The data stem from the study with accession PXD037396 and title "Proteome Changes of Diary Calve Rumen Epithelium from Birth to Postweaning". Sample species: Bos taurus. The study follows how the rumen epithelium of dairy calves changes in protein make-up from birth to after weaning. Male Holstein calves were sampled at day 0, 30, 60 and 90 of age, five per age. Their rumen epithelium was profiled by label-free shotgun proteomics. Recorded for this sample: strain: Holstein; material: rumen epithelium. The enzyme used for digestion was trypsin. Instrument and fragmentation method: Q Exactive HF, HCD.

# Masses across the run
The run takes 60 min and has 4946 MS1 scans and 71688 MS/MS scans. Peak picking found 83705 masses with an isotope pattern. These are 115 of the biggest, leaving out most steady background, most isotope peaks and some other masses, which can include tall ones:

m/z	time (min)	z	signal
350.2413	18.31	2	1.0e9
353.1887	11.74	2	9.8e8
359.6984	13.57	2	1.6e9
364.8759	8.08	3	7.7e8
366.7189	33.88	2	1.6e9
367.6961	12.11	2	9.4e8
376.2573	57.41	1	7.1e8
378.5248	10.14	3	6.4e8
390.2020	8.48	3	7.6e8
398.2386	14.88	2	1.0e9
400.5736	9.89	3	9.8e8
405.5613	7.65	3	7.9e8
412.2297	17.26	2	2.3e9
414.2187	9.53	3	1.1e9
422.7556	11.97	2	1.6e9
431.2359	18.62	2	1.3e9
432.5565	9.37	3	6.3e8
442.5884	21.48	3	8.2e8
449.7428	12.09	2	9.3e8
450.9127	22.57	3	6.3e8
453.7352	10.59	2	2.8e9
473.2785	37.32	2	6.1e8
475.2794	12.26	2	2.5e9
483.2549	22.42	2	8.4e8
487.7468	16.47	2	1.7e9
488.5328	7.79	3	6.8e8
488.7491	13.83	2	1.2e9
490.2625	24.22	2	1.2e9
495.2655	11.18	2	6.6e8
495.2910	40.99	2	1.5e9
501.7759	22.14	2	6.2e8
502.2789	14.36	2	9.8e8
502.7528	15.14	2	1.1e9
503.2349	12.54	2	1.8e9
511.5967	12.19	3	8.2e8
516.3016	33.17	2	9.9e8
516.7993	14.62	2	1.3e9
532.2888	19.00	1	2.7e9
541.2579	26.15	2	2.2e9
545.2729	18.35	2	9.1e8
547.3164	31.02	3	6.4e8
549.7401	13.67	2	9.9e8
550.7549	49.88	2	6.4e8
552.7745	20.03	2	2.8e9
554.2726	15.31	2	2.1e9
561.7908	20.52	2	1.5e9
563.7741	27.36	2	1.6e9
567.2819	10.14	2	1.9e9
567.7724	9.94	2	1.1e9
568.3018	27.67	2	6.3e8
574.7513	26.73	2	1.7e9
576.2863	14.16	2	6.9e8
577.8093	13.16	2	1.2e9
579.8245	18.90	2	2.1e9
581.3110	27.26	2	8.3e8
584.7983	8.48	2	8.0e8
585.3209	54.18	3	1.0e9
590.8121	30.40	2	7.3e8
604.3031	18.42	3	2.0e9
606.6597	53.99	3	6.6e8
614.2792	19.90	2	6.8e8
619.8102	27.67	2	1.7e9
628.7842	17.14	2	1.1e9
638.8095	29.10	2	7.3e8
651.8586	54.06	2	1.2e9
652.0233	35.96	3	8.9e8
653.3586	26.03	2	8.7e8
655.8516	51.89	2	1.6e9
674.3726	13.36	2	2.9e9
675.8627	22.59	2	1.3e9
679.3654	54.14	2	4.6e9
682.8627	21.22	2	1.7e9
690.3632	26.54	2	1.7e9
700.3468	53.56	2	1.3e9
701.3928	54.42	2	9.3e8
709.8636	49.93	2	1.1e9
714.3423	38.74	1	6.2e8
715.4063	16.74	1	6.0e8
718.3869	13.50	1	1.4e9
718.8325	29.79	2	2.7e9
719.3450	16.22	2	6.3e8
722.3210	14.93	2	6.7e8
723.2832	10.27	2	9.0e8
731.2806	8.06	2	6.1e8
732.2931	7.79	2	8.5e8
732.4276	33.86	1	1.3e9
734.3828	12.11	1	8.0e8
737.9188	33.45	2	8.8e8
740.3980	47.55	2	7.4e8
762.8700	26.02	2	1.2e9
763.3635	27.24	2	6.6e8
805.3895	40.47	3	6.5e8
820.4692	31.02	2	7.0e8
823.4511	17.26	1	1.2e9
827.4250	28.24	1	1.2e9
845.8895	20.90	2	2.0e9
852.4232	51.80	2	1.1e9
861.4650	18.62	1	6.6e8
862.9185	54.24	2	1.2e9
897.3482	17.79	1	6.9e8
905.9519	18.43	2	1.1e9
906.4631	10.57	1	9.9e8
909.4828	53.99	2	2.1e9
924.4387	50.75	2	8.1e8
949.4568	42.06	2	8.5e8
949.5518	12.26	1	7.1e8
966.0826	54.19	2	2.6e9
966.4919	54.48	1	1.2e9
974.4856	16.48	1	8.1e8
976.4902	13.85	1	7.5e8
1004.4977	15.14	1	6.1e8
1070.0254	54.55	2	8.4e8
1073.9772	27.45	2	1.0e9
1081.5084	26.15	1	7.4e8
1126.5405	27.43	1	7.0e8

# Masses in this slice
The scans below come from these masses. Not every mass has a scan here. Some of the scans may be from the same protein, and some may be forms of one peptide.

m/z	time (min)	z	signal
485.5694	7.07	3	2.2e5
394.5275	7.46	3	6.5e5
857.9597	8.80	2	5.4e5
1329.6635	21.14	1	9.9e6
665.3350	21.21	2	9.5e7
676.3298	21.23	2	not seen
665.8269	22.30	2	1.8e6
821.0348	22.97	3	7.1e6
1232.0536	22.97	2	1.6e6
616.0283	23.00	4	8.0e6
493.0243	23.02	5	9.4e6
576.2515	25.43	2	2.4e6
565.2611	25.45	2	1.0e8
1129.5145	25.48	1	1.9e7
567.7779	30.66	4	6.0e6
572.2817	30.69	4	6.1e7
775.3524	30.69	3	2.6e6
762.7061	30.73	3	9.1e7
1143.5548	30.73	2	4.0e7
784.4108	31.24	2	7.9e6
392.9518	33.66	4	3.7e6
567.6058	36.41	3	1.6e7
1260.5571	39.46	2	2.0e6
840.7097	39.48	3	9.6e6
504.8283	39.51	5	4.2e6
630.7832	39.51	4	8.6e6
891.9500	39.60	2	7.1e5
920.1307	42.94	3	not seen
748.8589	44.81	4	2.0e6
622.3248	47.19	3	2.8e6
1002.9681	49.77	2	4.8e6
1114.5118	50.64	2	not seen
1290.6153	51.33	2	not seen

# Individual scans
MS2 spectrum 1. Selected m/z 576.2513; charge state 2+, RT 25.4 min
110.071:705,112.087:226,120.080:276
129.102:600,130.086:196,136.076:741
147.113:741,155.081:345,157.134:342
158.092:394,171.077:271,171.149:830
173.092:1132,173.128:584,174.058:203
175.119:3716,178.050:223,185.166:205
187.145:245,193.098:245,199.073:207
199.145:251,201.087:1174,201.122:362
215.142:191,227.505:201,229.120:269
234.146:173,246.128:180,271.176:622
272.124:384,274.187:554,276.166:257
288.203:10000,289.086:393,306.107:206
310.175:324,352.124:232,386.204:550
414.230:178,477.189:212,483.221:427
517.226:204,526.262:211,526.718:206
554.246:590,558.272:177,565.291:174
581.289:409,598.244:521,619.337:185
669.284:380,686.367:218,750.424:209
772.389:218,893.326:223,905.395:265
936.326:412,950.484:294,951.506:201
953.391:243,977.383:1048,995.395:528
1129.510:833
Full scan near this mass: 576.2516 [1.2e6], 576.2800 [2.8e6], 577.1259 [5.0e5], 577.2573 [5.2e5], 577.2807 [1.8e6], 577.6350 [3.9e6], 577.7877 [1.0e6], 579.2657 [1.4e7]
Peptide candidates:
* VVFDDTYDR + a sodium ion in place of a proton (+21.982 Da) (site open), probability 0.90
Peak labels:
y_1	175.119
y_4	554.246
y_5	669.284
y_7++	477.189
y_8++	526.718
b_2	199.145
b_4	483.221
b_5	598.244
b_8	977.383
y_1-NH3	158.092
y_7-NH3	936.326
a_2	171.149
imm R-NH3	112.087
imm F	120.080
imm Y	136.076

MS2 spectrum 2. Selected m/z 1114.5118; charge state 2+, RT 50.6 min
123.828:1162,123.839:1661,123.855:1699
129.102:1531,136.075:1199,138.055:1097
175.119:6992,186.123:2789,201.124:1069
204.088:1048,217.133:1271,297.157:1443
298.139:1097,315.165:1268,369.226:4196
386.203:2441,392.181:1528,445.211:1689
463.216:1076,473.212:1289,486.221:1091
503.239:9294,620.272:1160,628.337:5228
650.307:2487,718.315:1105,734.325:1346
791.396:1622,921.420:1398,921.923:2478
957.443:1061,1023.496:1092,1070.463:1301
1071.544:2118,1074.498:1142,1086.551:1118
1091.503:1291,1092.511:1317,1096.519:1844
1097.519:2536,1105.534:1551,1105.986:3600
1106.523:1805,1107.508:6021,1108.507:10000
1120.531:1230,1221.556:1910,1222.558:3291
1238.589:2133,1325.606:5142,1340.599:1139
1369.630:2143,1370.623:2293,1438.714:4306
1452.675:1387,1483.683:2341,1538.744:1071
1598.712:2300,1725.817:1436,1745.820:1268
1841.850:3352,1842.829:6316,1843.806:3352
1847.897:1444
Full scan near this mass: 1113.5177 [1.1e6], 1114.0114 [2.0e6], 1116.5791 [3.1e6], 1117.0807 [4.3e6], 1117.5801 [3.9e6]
Peptide candidates:
* GKEAPFN(+0.98)NFNPSC(+57.02)LFPAC(+57.02)R at M+1, probability 0.40
* GKEAPFNNFNPSC(+57.02)LFPAC(+57.02)R at M+2, probability 0.30
* GKEAPFNN(+0.98)FNPSC(+57.02)LFPAC(+57.02)R at M+1, probability 0.15
The extra dalton could be deamidation or an isotope peak.
Peak labels (top candidate):
y_1	175.119
y_4	503.239
y_5	650.307
y_9	1107.508
y_10	1221.556
b_2	186.123
b_3	315.165
b_4	386.203
b_3-H2O	297.157
b_3-NH3	298.139
internal EAPF	445.211
internal NFNP	473.212
y_9 M+1	1108.507
y_10 M+1	1222.558

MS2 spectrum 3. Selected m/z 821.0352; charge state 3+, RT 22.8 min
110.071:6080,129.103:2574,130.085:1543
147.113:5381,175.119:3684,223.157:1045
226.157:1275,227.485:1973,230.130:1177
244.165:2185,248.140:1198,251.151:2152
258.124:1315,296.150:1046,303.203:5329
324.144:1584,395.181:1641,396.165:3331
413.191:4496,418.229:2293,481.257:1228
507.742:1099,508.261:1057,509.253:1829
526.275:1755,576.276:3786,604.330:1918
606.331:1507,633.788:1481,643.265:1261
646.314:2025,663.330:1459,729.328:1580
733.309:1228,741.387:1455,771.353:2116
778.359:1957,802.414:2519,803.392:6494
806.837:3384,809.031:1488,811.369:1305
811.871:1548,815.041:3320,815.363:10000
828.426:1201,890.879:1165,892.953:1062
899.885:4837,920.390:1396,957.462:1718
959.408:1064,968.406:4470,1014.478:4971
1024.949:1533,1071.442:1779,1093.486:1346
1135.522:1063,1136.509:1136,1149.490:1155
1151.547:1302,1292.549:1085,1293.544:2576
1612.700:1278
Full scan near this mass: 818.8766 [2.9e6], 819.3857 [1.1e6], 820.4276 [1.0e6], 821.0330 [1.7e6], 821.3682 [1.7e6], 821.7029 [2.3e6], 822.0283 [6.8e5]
Peptide candidates:
* QFHLHWGSSDDHGSEHSVDGVK, probability 0.99
Peak labels:
y_1	147.113
y_3	303.203
y_4	418.229
y_6	604.330
y_7	741.387
y_9	957.462
y_10	1014.478
y_10++	507.742
y_11	1151.547
y_11++	576.276
y_12++	633.788
y_16	1612.700
y_16++	806.837
y_17++	899.885
y_18++	968.406
y_19++	1024.949
y_20++	1093.486
y_20+++	729.328
b_3	413.191
b_4	526.275
b_5	663.330
y_1-H2O	129.103
y_1-NH3	130.085
y_17-H2O++	890.879
y_18-H2O++	959.408
b_2-H2O	258.124
b_3-H2O	395.181
b_3-NH3	396.165
b_4-H2O	508.261
b_4-NH3	509.253
b_5-NH3	646.314
b_11-H2O	1292.549
b_11-NH3	1293.544
b_16-H2O++	920.390
b_19-NH3++	1071.442
b_21-NH3++	1149.490
a_2	248.140
p-H2O+++	815.041
p-NH3+++	815.363
internal HL-CO	223.157
internal HL	251.151
internal HW-CO	296.150
internal HW	324.144
imm H	110.071

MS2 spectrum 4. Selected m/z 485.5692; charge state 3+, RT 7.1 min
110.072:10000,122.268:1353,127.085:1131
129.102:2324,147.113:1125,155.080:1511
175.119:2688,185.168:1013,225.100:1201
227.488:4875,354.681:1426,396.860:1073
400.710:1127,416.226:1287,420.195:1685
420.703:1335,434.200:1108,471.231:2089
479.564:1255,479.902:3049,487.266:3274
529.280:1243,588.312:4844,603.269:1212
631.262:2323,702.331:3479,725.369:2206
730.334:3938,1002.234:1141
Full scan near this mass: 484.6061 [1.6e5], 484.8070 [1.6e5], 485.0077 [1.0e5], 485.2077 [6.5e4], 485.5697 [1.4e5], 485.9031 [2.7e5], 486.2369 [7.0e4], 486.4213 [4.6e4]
Peptide candidates:
* RGEQC(+57.02)VHTASGPR, probability 0.99
Peak labels:
y_1	175.119
y_4	416.226
y_5	487.266
y_6	588.312
y_7	725.369
b_4	471.231
b_5	631.262
b_6	730.334
b_7++	434.200
y_7-NH3++	354.681
a_5	603.269
p-H2O+++	479.564
internal GP	155.080
imm H	110.072

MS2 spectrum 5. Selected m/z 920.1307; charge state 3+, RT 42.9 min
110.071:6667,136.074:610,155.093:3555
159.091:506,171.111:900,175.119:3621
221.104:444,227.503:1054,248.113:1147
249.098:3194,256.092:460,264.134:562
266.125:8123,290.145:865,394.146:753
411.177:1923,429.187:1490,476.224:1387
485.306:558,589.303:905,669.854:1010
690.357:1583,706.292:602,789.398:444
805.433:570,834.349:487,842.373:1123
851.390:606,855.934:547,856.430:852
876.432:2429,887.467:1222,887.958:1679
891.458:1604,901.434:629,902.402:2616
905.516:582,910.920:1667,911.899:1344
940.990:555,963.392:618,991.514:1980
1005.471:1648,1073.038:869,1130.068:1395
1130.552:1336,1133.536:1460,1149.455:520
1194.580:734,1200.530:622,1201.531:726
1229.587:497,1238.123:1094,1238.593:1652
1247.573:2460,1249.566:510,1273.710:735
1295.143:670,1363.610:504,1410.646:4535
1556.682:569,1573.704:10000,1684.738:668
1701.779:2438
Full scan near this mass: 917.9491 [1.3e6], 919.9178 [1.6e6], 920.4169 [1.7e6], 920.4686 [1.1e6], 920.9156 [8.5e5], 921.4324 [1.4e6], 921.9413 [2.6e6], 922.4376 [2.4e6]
Peptide candidates:
* VALSENYTVASVADASLNYRPHPQR, probability 0.90
Peak labels:
y_1	175.119
y_11++	669.854
y_15++	855.934
y_16++	891.458
y_17++	940.990
y_18++	991.514
y_19++	1073.038
y_20++	1130.068
y_21++	1194.580
y_22++	1238.123
b_2	171.111
y_22-NH3++	1229.587
imm H	110.071
imm Y	136.074
y_15++ M+1	856.430
Probably co-isolated: HQYYNQEWTLWDR, 2+, precursor 919.92. Ions: b_2 266.125, y_2 290.145, b_3 429.187, y_3 476.224, y_5 690.357, b_5 706.292, b_6 834.349, y_6 876.432, b_7 963.392, y_7 1005.471, y_8 1133.536, y_9 1247.573, b_10 1363.610, y_10 1410.646, y_11 1573.704

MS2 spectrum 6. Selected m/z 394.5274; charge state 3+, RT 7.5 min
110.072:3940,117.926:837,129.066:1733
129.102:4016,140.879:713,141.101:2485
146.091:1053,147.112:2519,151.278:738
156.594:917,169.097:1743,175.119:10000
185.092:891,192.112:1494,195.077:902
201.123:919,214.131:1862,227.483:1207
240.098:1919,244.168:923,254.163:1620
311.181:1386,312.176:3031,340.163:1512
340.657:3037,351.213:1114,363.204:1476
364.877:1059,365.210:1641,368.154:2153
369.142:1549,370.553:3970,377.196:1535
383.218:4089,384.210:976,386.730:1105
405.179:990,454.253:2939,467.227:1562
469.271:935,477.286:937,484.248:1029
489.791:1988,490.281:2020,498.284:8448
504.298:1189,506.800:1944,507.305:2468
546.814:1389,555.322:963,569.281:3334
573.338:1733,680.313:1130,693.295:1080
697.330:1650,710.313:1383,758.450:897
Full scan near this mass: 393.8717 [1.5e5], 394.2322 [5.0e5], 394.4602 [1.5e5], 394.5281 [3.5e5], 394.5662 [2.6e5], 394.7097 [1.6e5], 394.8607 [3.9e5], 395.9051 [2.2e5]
Peptide candidates:
* QQEVQDAAHR, probability 0.99
Peak labels:
y_1	175.119
y_2	312.176
y_2++	156.594
y_3	383.218
y_3++	192.112
y_4	454.253
y_5	569.281
y_6	697.330
y_6-NH3	680.313
y_6-H2O++	340.163
y_6-NH3++	340.657
b_2-NH3	240.098
b_3-H2O	368.154
b_3-NH3	369.142
b_4-H2O	467.227
b_6-H2O	710.313
imm H	110.072

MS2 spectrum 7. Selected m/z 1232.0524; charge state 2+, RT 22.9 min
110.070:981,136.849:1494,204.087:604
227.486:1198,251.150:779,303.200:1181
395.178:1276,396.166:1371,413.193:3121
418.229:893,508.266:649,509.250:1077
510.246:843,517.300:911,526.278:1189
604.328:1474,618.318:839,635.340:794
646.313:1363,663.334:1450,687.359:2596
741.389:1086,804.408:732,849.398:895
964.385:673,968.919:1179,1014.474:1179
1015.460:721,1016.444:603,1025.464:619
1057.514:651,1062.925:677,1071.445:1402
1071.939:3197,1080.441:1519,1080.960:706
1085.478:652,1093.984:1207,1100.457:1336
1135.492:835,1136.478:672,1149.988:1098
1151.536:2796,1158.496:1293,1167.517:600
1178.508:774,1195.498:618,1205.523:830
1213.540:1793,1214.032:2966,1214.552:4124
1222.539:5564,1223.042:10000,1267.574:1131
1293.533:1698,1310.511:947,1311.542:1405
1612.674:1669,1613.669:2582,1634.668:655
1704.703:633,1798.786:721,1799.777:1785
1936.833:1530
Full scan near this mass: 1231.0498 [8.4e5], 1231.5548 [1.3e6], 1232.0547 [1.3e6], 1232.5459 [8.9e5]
Peptide candidates:
* QFHLHWGSSDDHGSEHSVDGVK at M+2, probability 0.99
Peak labels:
y_3	303.200
y_4	418.229
y_5	517.300
y_6	604.328
y_7	741.389
y_10	1014.474
y_11	1151.536
y_16	1612.674
y_17	1798.786
b_3	413.193
b_4	526.278
b_5	663.334
y_19-NH3++	1016.444
y_21-NH3++	1158.496
b_3-H2O	395.178
b_3-NH3	396.166
b_4-H2O	508.266
b_4-NH3	509.250
b_5-NH3	646.313
b_10-NH3	1178.508
b_11-NH3	1293.533
b_17-NH3++	964.385
b_19-NH3++	1071.445
a_5	635.340
p-NH3++	1222.539
imm H	110.070
b_19-NH3++ M+1	1071.939
p-NH3++ M+1	1223.042
y_16 M+1	1613.669
y_17 M+1	1799.777

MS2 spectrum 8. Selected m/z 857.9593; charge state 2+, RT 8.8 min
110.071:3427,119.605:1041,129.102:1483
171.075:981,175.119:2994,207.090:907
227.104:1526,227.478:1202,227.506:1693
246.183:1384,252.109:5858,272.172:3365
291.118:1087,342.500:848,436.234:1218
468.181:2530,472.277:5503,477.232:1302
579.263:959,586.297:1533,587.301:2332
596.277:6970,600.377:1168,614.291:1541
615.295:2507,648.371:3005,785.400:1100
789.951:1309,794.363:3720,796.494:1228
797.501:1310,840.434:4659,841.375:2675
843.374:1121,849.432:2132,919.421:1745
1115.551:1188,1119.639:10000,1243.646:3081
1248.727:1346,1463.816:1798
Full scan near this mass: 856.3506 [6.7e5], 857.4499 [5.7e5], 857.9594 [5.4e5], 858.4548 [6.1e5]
Peptide candidates:
* HNSEKPPEPVKPEVK, probability 0.99
Peak labels:
y_2	246.183
y_4	472.277
y_5	600.377
y_7	796.494
y_10	1119.639
y_13	1463.816
b_2	252.109
b_4	468.181
b_5	596.277
b_8	919.421
b_10	1115.551
b_11	1243.646
y_1-H2O	129.102
b_5-NH3	579.263
p-NH3++	849.432
internal PE	227.104
internal PPEPVK	648.371
imm H	110.071

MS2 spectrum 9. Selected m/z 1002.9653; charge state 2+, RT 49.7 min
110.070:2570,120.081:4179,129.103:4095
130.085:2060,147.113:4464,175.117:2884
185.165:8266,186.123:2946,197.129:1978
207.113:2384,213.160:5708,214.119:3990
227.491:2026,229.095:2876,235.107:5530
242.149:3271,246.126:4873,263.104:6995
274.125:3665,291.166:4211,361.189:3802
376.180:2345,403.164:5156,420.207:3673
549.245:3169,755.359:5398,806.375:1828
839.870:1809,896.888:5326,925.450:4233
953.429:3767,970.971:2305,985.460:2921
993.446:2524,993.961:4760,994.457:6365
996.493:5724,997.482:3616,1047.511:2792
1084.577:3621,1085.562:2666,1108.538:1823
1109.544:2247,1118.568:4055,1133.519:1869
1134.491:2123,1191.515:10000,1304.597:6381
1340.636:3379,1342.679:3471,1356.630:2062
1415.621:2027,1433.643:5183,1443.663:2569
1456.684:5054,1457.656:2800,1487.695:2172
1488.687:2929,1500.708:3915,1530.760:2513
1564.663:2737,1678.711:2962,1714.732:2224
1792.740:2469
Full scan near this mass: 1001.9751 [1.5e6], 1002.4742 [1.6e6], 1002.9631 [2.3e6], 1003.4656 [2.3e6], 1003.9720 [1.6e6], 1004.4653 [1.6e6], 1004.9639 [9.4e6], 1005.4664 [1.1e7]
Peptide candidates: unidentified

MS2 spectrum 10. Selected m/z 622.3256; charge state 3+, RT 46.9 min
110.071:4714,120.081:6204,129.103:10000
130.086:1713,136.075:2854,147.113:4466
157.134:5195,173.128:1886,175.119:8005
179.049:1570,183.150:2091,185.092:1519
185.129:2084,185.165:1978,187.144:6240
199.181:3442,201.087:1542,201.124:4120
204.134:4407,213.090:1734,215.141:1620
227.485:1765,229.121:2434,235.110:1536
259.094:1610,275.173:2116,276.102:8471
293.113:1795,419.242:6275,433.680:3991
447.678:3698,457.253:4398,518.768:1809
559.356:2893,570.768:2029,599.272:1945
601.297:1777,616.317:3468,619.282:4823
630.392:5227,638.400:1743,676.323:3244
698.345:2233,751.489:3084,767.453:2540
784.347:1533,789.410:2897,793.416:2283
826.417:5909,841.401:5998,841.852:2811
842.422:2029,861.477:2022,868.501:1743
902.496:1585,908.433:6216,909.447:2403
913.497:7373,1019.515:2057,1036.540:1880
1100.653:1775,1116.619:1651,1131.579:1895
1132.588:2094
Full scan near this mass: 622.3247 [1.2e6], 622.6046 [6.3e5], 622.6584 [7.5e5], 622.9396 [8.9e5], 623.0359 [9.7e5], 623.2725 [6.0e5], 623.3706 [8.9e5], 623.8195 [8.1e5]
Peptide candidates:
* ETKEEVLKDFEELAGK, probability 0.90
Peak labels:
y_1	147.113
y_2	204.134
y_3	275.173
y_7	793.416
y_8	908.433
y_9	1036.540
y_9++	518.768
y_1-H2O	129.103
y_1-NH3	130.086
y_9-NH3	1019.515
y_10-NH3	1132.588
b_2-H2O	213.090
b_5-H2O	599.272
b_6-H2O	698.345
b_10-H2O++	601.297
p-H2O+++	616.317
imm F	120.081

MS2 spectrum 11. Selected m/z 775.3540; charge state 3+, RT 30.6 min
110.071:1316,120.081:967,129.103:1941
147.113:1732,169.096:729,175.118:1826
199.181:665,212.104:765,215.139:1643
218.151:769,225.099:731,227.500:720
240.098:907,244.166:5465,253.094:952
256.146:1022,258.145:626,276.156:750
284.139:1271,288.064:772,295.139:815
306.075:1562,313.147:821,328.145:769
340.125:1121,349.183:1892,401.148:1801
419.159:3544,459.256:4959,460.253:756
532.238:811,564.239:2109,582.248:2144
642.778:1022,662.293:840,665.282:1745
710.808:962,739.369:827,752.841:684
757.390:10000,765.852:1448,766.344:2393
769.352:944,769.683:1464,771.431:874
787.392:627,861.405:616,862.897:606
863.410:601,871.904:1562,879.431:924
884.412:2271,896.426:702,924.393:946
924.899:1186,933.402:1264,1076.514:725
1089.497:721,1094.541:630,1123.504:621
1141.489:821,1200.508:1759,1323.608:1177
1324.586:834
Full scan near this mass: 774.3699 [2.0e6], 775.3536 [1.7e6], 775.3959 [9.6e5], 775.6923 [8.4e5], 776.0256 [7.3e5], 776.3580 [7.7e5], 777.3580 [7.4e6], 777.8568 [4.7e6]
Peptide candidates:
* EISHDPSLKPWTASYDPGSAK plus a calcium ion in place of two protons (+37.947 Da), site not determined, probability 0.40
Peak labels:
y_1	147.113
y_2	218.151
y_5	459.256
y_16++	871.904
b_5	582.248
b_7	766.344
b_8	879.431
b_16++	933.402
b_20++	1089.497
y_1-H2O	129.103
y_16-H2O++	862.897
y_16-NH3++	863.410
b_5-H2O	564.239
b_8-H2O	861.405
b_16-H2O++	924.393
b_16-NH3++	924.899
a_2	215.139
p-H2O+++	769.352
p-NH3+++	769.683
internal SHD	340.125
imm H	110.071

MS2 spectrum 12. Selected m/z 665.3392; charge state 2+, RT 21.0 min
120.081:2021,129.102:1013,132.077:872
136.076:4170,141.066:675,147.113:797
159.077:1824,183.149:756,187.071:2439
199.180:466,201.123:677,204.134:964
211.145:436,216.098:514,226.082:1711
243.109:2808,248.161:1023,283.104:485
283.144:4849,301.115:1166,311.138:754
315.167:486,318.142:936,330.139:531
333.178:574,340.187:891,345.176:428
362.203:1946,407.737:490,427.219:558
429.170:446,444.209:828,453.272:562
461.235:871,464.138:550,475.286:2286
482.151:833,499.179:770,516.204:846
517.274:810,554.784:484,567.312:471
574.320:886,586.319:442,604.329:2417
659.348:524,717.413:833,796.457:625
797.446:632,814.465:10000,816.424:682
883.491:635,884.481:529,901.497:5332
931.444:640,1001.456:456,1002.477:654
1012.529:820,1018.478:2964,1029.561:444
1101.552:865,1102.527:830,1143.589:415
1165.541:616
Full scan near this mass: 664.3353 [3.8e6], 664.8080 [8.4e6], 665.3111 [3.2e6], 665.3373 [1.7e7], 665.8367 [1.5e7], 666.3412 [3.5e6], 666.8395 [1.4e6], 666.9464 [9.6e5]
Peptide candidates:
* GENQSPIELNTK, probability 0.99
Peak labels:
y_1	147.113
y_2	248.161
y_3	362.203
y_4	475.286
y_5	604.329
y_6	717.413
y_7	814.465
y_7++	407.737
y_8	901.497
y_9	1029.561
y_10	1143.589
b_2	187.071
b_3	301.115
b_4	429.170
b_5	516.204
y_1-H2O	129.102
y_3-NH3	345.176
y_5-H2O	586.319
y_7-H2O	796.457
y_7-NH3	797.446
y_8-H2O	883.491
y_9-NH3	1012.529
b_3-H2O	283.104
b_5-NH3	499.179
b_11-H2O	1165.541
a_2	159.077
internal PI-CO	183.149
internal PI	211.145
internal QS	216.098
internal NQ	243.109
internal NQS	330.139
internal PIE	340.187
internal SPIE	427.219
internal PIEL	453.272
internal PIELN	567.312
Probably co-isolated: YFSDNQLQEGK, 2+, precursor 664.81. Ions: y_2 204.134, b_2 311.138, y_3 333.178, y_4 461.235, y_5 574.320, y_7 816.424, y_8 931.444, y_9 1018.478

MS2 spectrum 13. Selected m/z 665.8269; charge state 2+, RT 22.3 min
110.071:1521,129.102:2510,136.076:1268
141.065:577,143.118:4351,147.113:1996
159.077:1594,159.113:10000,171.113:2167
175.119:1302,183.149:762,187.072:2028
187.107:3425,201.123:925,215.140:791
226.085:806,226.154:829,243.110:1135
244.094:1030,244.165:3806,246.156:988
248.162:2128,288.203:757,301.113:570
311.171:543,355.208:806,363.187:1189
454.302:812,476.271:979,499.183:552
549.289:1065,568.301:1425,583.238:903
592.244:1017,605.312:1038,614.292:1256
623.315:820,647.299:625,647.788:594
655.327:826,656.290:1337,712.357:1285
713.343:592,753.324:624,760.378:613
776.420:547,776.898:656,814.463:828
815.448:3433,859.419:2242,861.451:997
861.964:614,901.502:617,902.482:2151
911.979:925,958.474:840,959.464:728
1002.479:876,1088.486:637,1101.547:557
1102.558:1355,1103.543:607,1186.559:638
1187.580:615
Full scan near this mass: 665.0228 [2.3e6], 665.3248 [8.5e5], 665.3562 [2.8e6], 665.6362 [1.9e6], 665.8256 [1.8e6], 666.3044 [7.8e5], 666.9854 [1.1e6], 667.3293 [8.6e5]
Against scan 12, this peptide measures about 0.98 Da heavier. Recurring here: that scan's b_2, b_3, y_1 and y_2. Shifted by that mass: that scan's y_3 to 363.187, y_4 to 476.271, y_5 to 605.312, y_7 to 815.448, y_8 to 902.482.
Peptide candidates:
* GENQSPIELN(+0.98)TK, probability 0.99
Peak labels:
y_1	147.113
y_2	248.162
y_3	363.187
y_4	476.271
y_5	605.312
y_7	815.448
y_8	902.482
b_2	187.072
b_3	301.113
y_1-H2O	129.102
a_2	159.077

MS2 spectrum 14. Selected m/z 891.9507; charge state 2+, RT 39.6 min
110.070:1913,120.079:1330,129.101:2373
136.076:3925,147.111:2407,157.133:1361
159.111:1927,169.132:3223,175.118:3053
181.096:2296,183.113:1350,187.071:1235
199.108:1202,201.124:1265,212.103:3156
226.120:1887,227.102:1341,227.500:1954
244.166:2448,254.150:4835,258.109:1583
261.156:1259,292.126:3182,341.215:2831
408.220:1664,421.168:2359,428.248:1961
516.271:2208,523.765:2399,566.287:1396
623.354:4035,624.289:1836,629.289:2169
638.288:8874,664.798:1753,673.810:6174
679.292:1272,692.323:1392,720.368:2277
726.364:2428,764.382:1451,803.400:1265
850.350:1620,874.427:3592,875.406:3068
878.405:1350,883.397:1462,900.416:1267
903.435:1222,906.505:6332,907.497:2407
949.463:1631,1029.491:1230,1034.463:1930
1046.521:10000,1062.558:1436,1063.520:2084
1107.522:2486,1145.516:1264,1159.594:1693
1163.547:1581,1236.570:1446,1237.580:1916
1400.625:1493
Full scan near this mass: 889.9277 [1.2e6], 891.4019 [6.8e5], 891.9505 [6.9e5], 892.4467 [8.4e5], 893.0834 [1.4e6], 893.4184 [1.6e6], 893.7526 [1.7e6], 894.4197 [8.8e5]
Peptide candidates: unknown

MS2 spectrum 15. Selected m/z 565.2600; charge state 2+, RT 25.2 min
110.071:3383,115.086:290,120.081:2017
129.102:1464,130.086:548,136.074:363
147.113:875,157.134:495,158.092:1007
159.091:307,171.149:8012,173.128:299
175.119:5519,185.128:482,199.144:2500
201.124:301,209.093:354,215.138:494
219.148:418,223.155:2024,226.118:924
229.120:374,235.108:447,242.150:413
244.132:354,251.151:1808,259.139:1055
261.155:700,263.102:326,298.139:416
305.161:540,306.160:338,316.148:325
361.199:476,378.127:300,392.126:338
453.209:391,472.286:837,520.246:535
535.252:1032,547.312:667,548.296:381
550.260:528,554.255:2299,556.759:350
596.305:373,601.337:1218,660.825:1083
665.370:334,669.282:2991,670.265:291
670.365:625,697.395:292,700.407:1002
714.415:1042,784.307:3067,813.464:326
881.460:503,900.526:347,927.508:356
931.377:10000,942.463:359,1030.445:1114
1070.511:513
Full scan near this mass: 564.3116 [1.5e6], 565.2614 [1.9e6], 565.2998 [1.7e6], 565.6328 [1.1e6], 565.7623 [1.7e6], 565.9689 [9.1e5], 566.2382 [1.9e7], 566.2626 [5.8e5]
Against scan 1, the neutral mass is about 21.98 Da lighter. Recurring here: that scan's b_2, y_1, y_4 and y_5.
Peptide candidates:
* VVFDDTYDR, probability 0.99
Peak labels:
y_1	175.119
y_3	453.209
y_4	554.255
y_5	669.282
y_6	784.307
y_7	931.377
y_8	1030.445
b_2	199.144
y_1-NH3	158.092
a_2	171.149
internal FD-CO	235.108
internal FD	263.102
internal FDD	378.127
imm F	120.081
imm Y	136.074

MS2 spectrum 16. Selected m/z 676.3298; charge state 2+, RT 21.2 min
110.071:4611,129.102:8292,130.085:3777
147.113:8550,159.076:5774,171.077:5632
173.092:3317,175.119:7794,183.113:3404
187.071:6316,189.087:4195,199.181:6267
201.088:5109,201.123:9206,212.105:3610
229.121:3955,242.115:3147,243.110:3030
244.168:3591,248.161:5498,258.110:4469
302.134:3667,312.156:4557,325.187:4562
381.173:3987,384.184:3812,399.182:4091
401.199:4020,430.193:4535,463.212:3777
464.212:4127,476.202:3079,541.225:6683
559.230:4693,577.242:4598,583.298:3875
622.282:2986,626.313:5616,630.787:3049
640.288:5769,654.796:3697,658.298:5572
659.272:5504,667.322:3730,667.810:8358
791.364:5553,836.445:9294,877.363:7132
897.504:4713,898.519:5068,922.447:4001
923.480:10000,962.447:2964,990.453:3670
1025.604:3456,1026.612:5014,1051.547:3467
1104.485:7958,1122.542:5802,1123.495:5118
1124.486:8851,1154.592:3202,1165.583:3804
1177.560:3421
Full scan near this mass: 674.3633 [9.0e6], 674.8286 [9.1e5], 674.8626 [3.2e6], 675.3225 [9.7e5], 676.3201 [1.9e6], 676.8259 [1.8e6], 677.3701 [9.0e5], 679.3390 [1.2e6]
Relative to scan 12, this peptide measures about 21.98 Da heavier. Recurring here: scan 12's b_2, y_1 and y_2. Moved by the same mass: that scan's y_5 to 626.313, y_7 to 836.445, y_8 to 923.480, y_9 to 1051.547, y_10 to 1165.583.
Peptide candidates:
* GENQSPIELNTK with a sodium ion in place of a proton (+21.982 Da) (unlocalised), probability 0.90
Peak labels:
y_1	147.113
y_2	248.161
y_5	626.313
y_7	836.445
y_8	923.480
y_9	1051.547
y_10	1165.583
y_10++	583.298
b_2	187.071
b_8	877.363
b_9	990.453
b_10	1104.485
y_1-H2O	129.102
y_1-NH3	130.085
a_2	159.076
p-H2O++	667.322
p-NH3++	667.810

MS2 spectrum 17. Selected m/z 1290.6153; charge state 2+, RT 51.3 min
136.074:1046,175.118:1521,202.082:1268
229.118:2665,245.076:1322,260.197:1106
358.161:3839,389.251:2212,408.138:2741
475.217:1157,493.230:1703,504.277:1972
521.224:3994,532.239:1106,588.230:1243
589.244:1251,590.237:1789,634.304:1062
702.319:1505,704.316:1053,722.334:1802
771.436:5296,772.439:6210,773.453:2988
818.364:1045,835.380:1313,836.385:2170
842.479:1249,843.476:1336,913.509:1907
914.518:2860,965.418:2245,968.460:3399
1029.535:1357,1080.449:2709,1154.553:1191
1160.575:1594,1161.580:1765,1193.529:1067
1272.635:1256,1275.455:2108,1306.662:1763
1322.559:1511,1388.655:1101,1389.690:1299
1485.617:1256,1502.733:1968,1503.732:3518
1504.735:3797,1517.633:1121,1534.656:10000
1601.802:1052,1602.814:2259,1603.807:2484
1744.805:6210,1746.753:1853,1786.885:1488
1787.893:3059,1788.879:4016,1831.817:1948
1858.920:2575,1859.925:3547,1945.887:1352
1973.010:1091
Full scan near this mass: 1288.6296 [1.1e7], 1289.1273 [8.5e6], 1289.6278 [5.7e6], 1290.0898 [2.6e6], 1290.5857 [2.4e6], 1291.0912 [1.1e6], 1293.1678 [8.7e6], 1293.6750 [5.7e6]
Peptide candidates:
* EFSN(+0.98)QLAGQVNVEM(+15.99)DAAPGVDLTR at M+2, probability 0.35
* EFSNQLAGQVNVEMDAAP(+15.99)GVDLTR at M+3, probability 0.15
* EFSNQLAGQ(+0.98)VNVEM(+15.99)DAAPGVDLTR at M+2, probability 0.10
* EFSNQLAGQVN(+0.98)VEM(+15.99)DAAPGVDLTR at M+2, probability 0.10
Peak labels (top candidate):
y_1	175.118
y_3	389.251
y_4	504.277
y_11	1161.580
y_13	1389.690
y_14	1503.732
y_15	1602.814
y_17	1787.893
y_18	1858.920
b_5-H2O	589.244
b_6-H2O	702.319
y_14 M+1	1504.735
y_15 M+1	1603.807
y_18 M+1	1859.925

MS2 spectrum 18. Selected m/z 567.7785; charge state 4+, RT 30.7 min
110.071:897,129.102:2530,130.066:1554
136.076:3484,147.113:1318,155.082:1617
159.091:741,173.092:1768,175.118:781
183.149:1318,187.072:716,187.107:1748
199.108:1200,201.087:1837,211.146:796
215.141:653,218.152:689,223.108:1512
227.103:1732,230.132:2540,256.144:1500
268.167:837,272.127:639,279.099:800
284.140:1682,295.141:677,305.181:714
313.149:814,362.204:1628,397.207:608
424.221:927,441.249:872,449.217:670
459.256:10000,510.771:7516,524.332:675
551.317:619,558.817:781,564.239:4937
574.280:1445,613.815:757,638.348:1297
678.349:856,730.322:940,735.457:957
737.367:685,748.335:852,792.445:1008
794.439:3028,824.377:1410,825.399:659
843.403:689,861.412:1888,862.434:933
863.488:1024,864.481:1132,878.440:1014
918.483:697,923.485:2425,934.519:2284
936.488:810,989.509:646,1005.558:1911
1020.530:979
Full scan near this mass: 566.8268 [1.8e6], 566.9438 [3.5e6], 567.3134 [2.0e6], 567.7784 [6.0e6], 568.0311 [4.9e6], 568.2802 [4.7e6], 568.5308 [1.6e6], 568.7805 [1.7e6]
Peptide candidates:
* EISHD(-18.01)PSLKPWTASYDPGSAK, probability 0.30
* E(-18.01)ISHDPSLKPWTASYDPGSAK, probability 0.25
* EIS(-18.01)HDPSLKPWTASYDPGSAK, probability 0.20
* EISHDPS(-18.01)LKPWTASYDPGSAK, probability 0.15
Same sequence; the site is what is uncertain.
Peak labels (top candidate):
y_1	147.113
y_2	218.152
y_3	305.181
y_4	362.204
y_5	459.256
y_5++	230.132
y_6	574.280
y_8	824.377
b_5	564.239
b_7	748.335
b_8	861.412
b_9	989.509
y_1-H2O	129.102
y_4-NH3++	173.092
y_5-H2O	441.249
b_4-H2O	449.217
b_7-H2O	730.322
b_8-H2O	843.403
b_12-H2O++	678.349
a_2	215.141
internal PG	155.082
internal PW-CO	256.144
internal YD	279.099
internal PW	284.140
internal PGSA	313.149
imm H	110.071
imm Y	136.076
imm W	159.091

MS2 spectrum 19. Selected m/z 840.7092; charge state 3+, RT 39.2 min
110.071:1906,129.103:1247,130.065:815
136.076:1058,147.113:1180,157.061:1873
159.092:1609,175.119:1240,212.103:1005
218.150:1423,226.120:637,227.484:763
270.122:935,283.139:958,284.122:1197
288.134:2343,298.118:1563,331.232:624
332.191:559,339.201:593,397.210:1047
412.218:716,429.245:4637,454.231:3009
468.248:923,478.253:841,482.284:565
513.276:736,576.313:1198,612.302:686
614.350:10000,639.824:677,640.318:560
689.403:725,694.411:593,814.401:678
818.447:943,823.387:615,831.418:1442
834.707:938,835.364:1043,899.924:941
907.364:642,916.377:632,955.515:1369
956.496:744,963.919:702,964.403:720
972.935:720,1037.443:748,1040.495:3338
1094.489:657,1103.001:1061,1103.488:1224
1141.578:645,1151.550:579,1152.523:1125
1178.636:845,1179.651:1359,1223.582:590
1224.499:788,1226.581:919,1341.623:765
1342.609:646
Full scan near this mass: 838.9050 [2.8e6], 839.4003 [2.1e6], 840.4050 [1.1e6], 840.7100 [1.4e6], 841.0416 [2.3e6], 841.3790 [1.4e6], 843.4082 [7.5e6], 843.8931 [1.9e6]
Peptide candidates:
* EWGYADHNGPDHWHELFPNAK, probability 0.99
Peak labels:
y_1	147.113
y_2	218.150
y_3	332.191
y_4	429.245
y_5	576.313
y_6	689.403
y_7	818.447
y_8++	478.253
y_9	1141.578
y_10++	639.824
y_15++	899.924
y_19++	1103.001
y_1-H2O	129.103
y_4-NH3	412.218
y_19-NH3++	1094.489
b_2-H2O	298.118
b_15-H2O++	907.364
b_16-NH3++	964.403
b_17-H2O++	1037.443
a_2	288.134
p-H2O+++	834.707
internal PNA	283.139
imm H	110.071
imm Y	136.076
imm W	159.092

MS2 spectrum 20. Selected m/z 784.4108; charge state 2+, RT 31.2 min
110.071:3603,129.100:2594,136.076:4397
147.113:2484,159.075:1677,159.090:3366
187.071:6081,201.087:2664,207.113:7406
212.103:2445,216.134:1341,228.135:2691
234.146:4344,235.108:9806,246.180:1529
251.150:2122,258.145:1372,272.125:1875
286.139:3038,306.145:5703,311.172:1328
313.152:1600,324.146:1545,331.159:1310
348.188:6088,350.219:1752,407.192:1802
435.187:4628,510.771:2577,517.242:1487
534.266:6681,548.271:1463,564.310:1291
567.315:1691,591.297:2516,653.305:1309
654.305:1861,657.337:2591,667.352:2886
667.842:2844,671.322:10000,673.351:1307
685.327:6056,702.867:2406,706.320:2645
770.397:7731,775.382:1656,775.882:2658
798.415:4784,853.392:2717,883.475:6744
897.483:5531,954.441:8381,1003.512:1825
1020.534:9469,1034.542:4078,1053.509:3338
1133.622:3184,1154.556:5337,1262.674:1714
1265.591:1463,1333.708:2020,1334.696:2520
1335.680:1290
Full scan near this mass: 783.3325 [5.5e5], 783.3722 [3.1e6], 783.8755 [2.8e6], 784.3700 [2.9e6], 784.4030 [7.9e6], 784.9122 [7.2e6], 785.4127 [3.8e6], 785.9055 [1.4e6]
Peptide candidates:
* YAAELHLVHWNSK, probability 0.90
Peak labels:
y_1	147.113
y_2	234.146
y_3	348.188
y_4	534.266
y_5	671.322
y_6	770.397
y_7	883.475
y_8	1020.534
y_8++	510.771
y_9	1133.622
y_9++	567.315
y_10	1262.674
y_11	1333.708
y_11++	667.352
y_12++	702.867
b_2	235.108
b_3	306.145
b_4	435.187
b_5	548.271
b_6	685.327
b_7	798.415
b_8	897.483
b_9	1034.542
b_11++	667.842
y_2-H2O	216.134
y_3-NH3	331.159
y_4-NH3	517.242
y_5-NH3	654.305
y_8-NH3	1003.512
a_2	207.113
a_4	407.192
a_6	657.337
p-NH3++	775.882
internal AE	201.087
internal LH	251.150
internal AAE	272.125
internal HW	324.146
internal HLV	350.219
imm H	110.071
imm Y	136.076
imm W	159.090

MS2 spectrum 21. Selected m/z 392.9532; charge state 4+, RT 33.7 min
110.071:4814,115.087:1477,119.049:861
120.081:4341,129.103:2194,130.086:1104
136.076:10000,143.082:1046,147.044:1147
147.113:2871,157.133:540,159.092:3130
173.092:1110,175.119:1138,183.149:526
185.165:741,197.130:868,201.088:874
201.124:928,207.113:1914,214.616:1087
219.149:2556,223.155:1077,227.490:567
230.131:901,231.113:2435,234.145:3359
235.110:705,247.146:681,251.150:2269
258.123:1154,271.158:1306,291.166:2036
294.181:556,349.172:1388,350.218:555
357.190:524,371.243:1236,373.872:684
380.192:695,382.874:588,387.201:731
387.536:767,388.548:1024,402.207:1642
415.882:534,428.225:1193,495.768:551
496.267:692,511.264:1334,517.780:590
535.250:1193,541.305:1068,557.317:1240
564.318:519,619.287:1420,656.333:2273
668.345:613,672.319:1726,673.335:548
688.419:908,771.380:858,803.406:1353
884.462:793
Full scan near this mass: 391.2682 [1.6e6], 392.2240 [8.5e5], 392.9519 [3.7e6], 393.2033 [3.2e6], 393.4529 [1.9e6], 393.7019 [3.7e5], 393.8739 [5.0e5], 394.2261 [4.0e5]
Against scan 20, the neutral mass is about 0.98 Da heavier. Shared peaks include scan 20's b_2, y_1 and y_2. Shifted by that mass, divided by the ion's charge: scan 20's y_3 to 349.172, y_4 to 535.250, y_6 to 771.380, y_7 to 884.462, y_8++ to 511.264.
Peptide candidates:
* YAAELHLVHWN(+0.98)SK, probability 0.99
Peak labels:
y_1	147.113
y_2	234.145
y_3	349.172
y_4	535.250
y_6	771.380
y_7	884.462
y_8++	511.264
b_2	235.110
b_9++	517.780
y_1-H2O	129.103
y_1-NH3	130.086
a_2	207.113
internal HLV	350.218
internal ELH	380.192
imm H	110.071
imm Y	136.076
imm W	159.092

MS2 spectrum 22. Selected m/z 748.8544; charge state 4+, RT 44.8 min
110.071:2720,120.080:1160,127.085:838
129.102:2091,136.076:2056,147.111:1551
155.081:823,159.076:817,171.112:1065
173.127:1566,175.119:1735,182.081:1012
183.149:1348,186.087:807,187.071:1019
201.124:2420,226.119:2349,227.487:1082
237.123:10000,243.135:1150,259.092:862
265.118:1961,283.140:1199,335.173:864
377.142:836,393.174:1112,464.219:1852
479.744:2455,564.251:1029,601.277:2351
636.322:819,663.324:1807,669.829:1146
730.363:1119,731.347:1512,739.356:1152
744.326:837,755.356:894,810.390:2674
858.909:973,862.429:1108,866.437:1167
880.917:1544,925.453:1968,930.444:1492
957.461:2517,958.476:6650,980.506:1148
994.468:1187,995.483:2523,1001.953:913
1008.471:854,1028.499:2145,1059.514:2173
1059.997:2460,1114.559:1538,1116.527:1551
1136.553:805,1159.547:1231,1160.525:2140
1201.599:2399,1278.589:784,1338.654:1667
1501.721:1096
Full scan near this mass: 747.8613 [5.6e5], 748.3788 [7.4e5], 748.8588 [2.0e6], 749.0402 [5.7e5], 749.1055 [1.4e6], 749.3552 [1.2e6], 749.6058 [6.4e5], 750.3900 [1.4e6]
Peptide candidates:
* TYQGPQSLEEVC(+57.02)VYHSGVPIFHEGMK, probability 0.99
Peak labels:
y_1	147.111
y_3	335.173
y_4	464.219
y_5	601.277
y_8	958.476
y_8++	479.744
y_10	1114.559
y_11	1201.599
y_12	1338.654
y_12++	669.829
y_13	1501.721
y_15++	880.917
y_16++	930.444
y_20++	1159.547
b_2	265.118
b_3	393.174
y_1-H2O	129.102
b_7-H2O	744.326
a_2	237.123
internal GP-CO	127.085
internal GP	155.081
internal EG-CO	159.076
internal SL-CO	173.127
internal QG	186.087
internal EG	187.071
internal SL	201.124
internal PQ	226.119
internal LE	243.135
internal EE	259.092
internal QGP	283.140
imm H	110.071
imm F	120.080
imm Y	136.076

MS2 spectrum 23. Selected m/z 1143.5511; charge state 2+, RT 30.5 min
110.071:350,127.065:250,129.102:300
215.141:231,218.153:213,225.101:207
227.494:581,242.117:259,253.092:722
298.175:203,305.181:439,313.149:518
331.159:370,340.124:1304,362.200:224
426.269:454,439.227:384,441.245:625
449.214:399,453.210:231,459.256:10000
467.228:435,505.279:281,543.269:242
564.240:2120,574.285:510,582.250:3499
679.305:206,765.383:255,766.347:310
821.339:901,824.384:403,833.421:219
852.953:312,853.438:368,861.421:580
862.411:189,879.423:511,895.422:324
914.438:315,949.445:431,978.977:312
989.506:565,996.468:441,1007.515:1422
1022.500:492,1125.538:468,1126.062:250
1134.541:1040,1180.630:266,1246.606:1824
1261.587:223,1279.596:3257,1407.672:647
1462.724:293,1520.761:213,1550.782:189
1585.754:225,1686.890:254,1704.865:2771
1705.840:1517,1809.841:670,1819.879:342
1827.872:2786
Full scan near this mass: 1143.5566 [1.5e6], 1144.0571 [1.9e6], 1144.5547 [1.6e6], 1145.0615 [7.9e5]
Peptide candidates:
* EISHDPSLKPWTASYDPGSAK, probability 0.99
Peak labels:
y_2	218.153
y_3	305.181
y_4	362.200
y_5	459.256
y_6	574.285
y_8	824.384
y_9	895.422
y_10	996.468
y_12	1279.596
y_13	1407.672
y_14	1520.761
y_16	1704.865
y_17	1819.879
y_18++	978.977
y_19++	1022.500
b_4	467.228
b_5	582.250
b_6	679.305
b_7	766.347
b_8	879.423
b_9	1007.515
b_13	1462.724
b_16	1827.872
b_16++	914.438
y_1-H2O	129.102
y_5-H2O	441.245
y_12-H2O	1261.587
b_4-H2O	449.214
b_5-H2O	564.240
b_8-H2O	861.421
b_9-H2O	989.506
b_16-H2O	1809.841
a_2	215.141
a_4	439.227
p-H2O++	1134.541
internal SH	225.101
internal HD	253.092
internal PSL	298.175
internal PGSA	313.149
internal SHD	340.124
internal PSLK	426.269
internal ISHD	453.210
imm H	110.071

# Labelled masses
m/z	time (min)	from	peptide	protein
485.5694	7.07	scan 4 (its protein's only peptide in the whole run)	RGEQC(+57.02)VHTASGPR	Notch2 (rests on one peptide)
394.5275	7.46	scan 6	QQEVQDAAHR	TRIM25
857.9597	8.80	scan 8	HNSEKPPEPVKPEVK	CHORDC1
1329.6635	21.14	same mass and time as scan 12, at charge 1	GENQSPIELNTK	CA3
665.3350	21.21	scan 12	GENQSPIELNTK	CA3
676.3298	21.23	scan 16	GENQSPIELNTK, carrying a sodium ion in place of a proton (+21.982 Da) at an undetermined site	CA3
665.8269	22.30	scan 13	GENQSPIELN(+0.98)TK	CA3
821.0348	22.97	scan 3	QFHLHWGSSDDHGSEHSVDGVK	CA3
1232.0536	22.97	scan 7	QFHLHWGSSDDHGSEHSVDGVK at M+2	CA3
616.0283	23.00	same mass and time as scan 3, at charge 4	QFHLHWGSSDDHGSEHSVDGVK	CA3
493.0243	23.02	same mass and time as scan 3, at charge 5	QFHLHWGSSDDHGSEHSVDGVK	CA3
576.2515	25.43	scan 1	VVFDDTYDR + a sodium ion in place of a proton (+21.982 Da) (site open)	CA3
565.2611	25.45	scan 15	VVFDDTYDR	CA3
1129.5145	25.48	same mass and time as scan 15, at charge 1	VVFDDTYDR	CA3
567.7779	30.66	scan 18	EISHD(-18.01)PSLKPWTASYDPGSAK (site uncertain)	CA3
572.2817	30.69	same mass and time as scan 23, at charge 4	EISHDPSLKPWTASYDPGSAK	CA3
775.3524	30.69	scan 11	EISHDPSLKPWTASYDPGSAK and a calcium ion in place of two protons (+37.947 Da), position not fixed by the fragments (only a guess)	CA3, if the peptide is right
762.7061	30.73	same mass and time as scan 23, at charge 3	EISHDPSLKPWTASYDPGSAK	CA3
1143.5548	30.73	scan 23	EISHDPSLKPWTASYDPGSAK	CA3
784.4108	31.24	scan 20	YAAELHLVHWNSK	CA3
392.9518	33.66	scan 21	YAAELHLVHWN(+0.98)SK	CA3
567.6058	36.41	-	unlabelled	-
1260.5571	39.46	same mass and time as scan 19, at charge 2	EWGYADHNGPDHWHELFPNAK	CA3
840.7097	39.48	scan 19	EWGYADHNGPDHWHELFPNAK	CA3
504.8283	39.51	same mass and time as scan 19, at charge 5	EWGYADHNGPDHWHELFPNAK	CA3
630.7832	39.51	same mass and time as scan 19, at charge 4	EWGYADHNGPDHWHELFPNAK	CA3
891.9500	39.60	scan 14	unlabelled	-
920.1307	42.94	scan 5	VALSENYTVASVADASLNYRPHPQR	TRIM25
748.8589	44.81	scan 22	TYQGPQSLEEVC(+57.02)VYHSGVPIFHEGMK	CHORDC1
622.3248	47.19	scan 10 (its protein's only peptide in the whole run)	ETKEEVLKDFEELAGK	THUMPD3 (rests on one peptide)
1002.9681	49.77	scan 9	unlabelled	-
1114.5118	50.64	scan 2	GKEAPFN(+0.98)NFNPSC(+57.02)LFPAC(+57.02)R at M+1 (uncertain)	CA3
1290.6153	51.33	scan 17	EFSN(+0.98)QLAGQVNVEM(+15.99)DAAPGVDLTR at M+2 (only a guess)	-

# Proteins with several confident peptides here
- Scans 1, 2, 3, 7, 12, 13, 15, 16, 18, 19, 20, 21 and 23: 7 peptides of Carbonic anhydrase 3 (CA3, Q3SZX4). These scans cover residues 4-57, 68-76, 92-126 and 170-188 of its 260 residues. Scan 11 may belong here too.
- Scans 5 and 6: 2 peptides of E3 ubiquitin/ISG15 ligase TRIM25 (TRIM25, A6QLA8). These scans cover residues 228-237 and 471-495 of its 631 residues.
- Scans 8 and 22: 2 peptides of Cysteine and histidine-rich domain-containing protein 1 (CHORDC1, Q29RL2). These scans cover residues 64-78 and 165-190 of its 332 residues.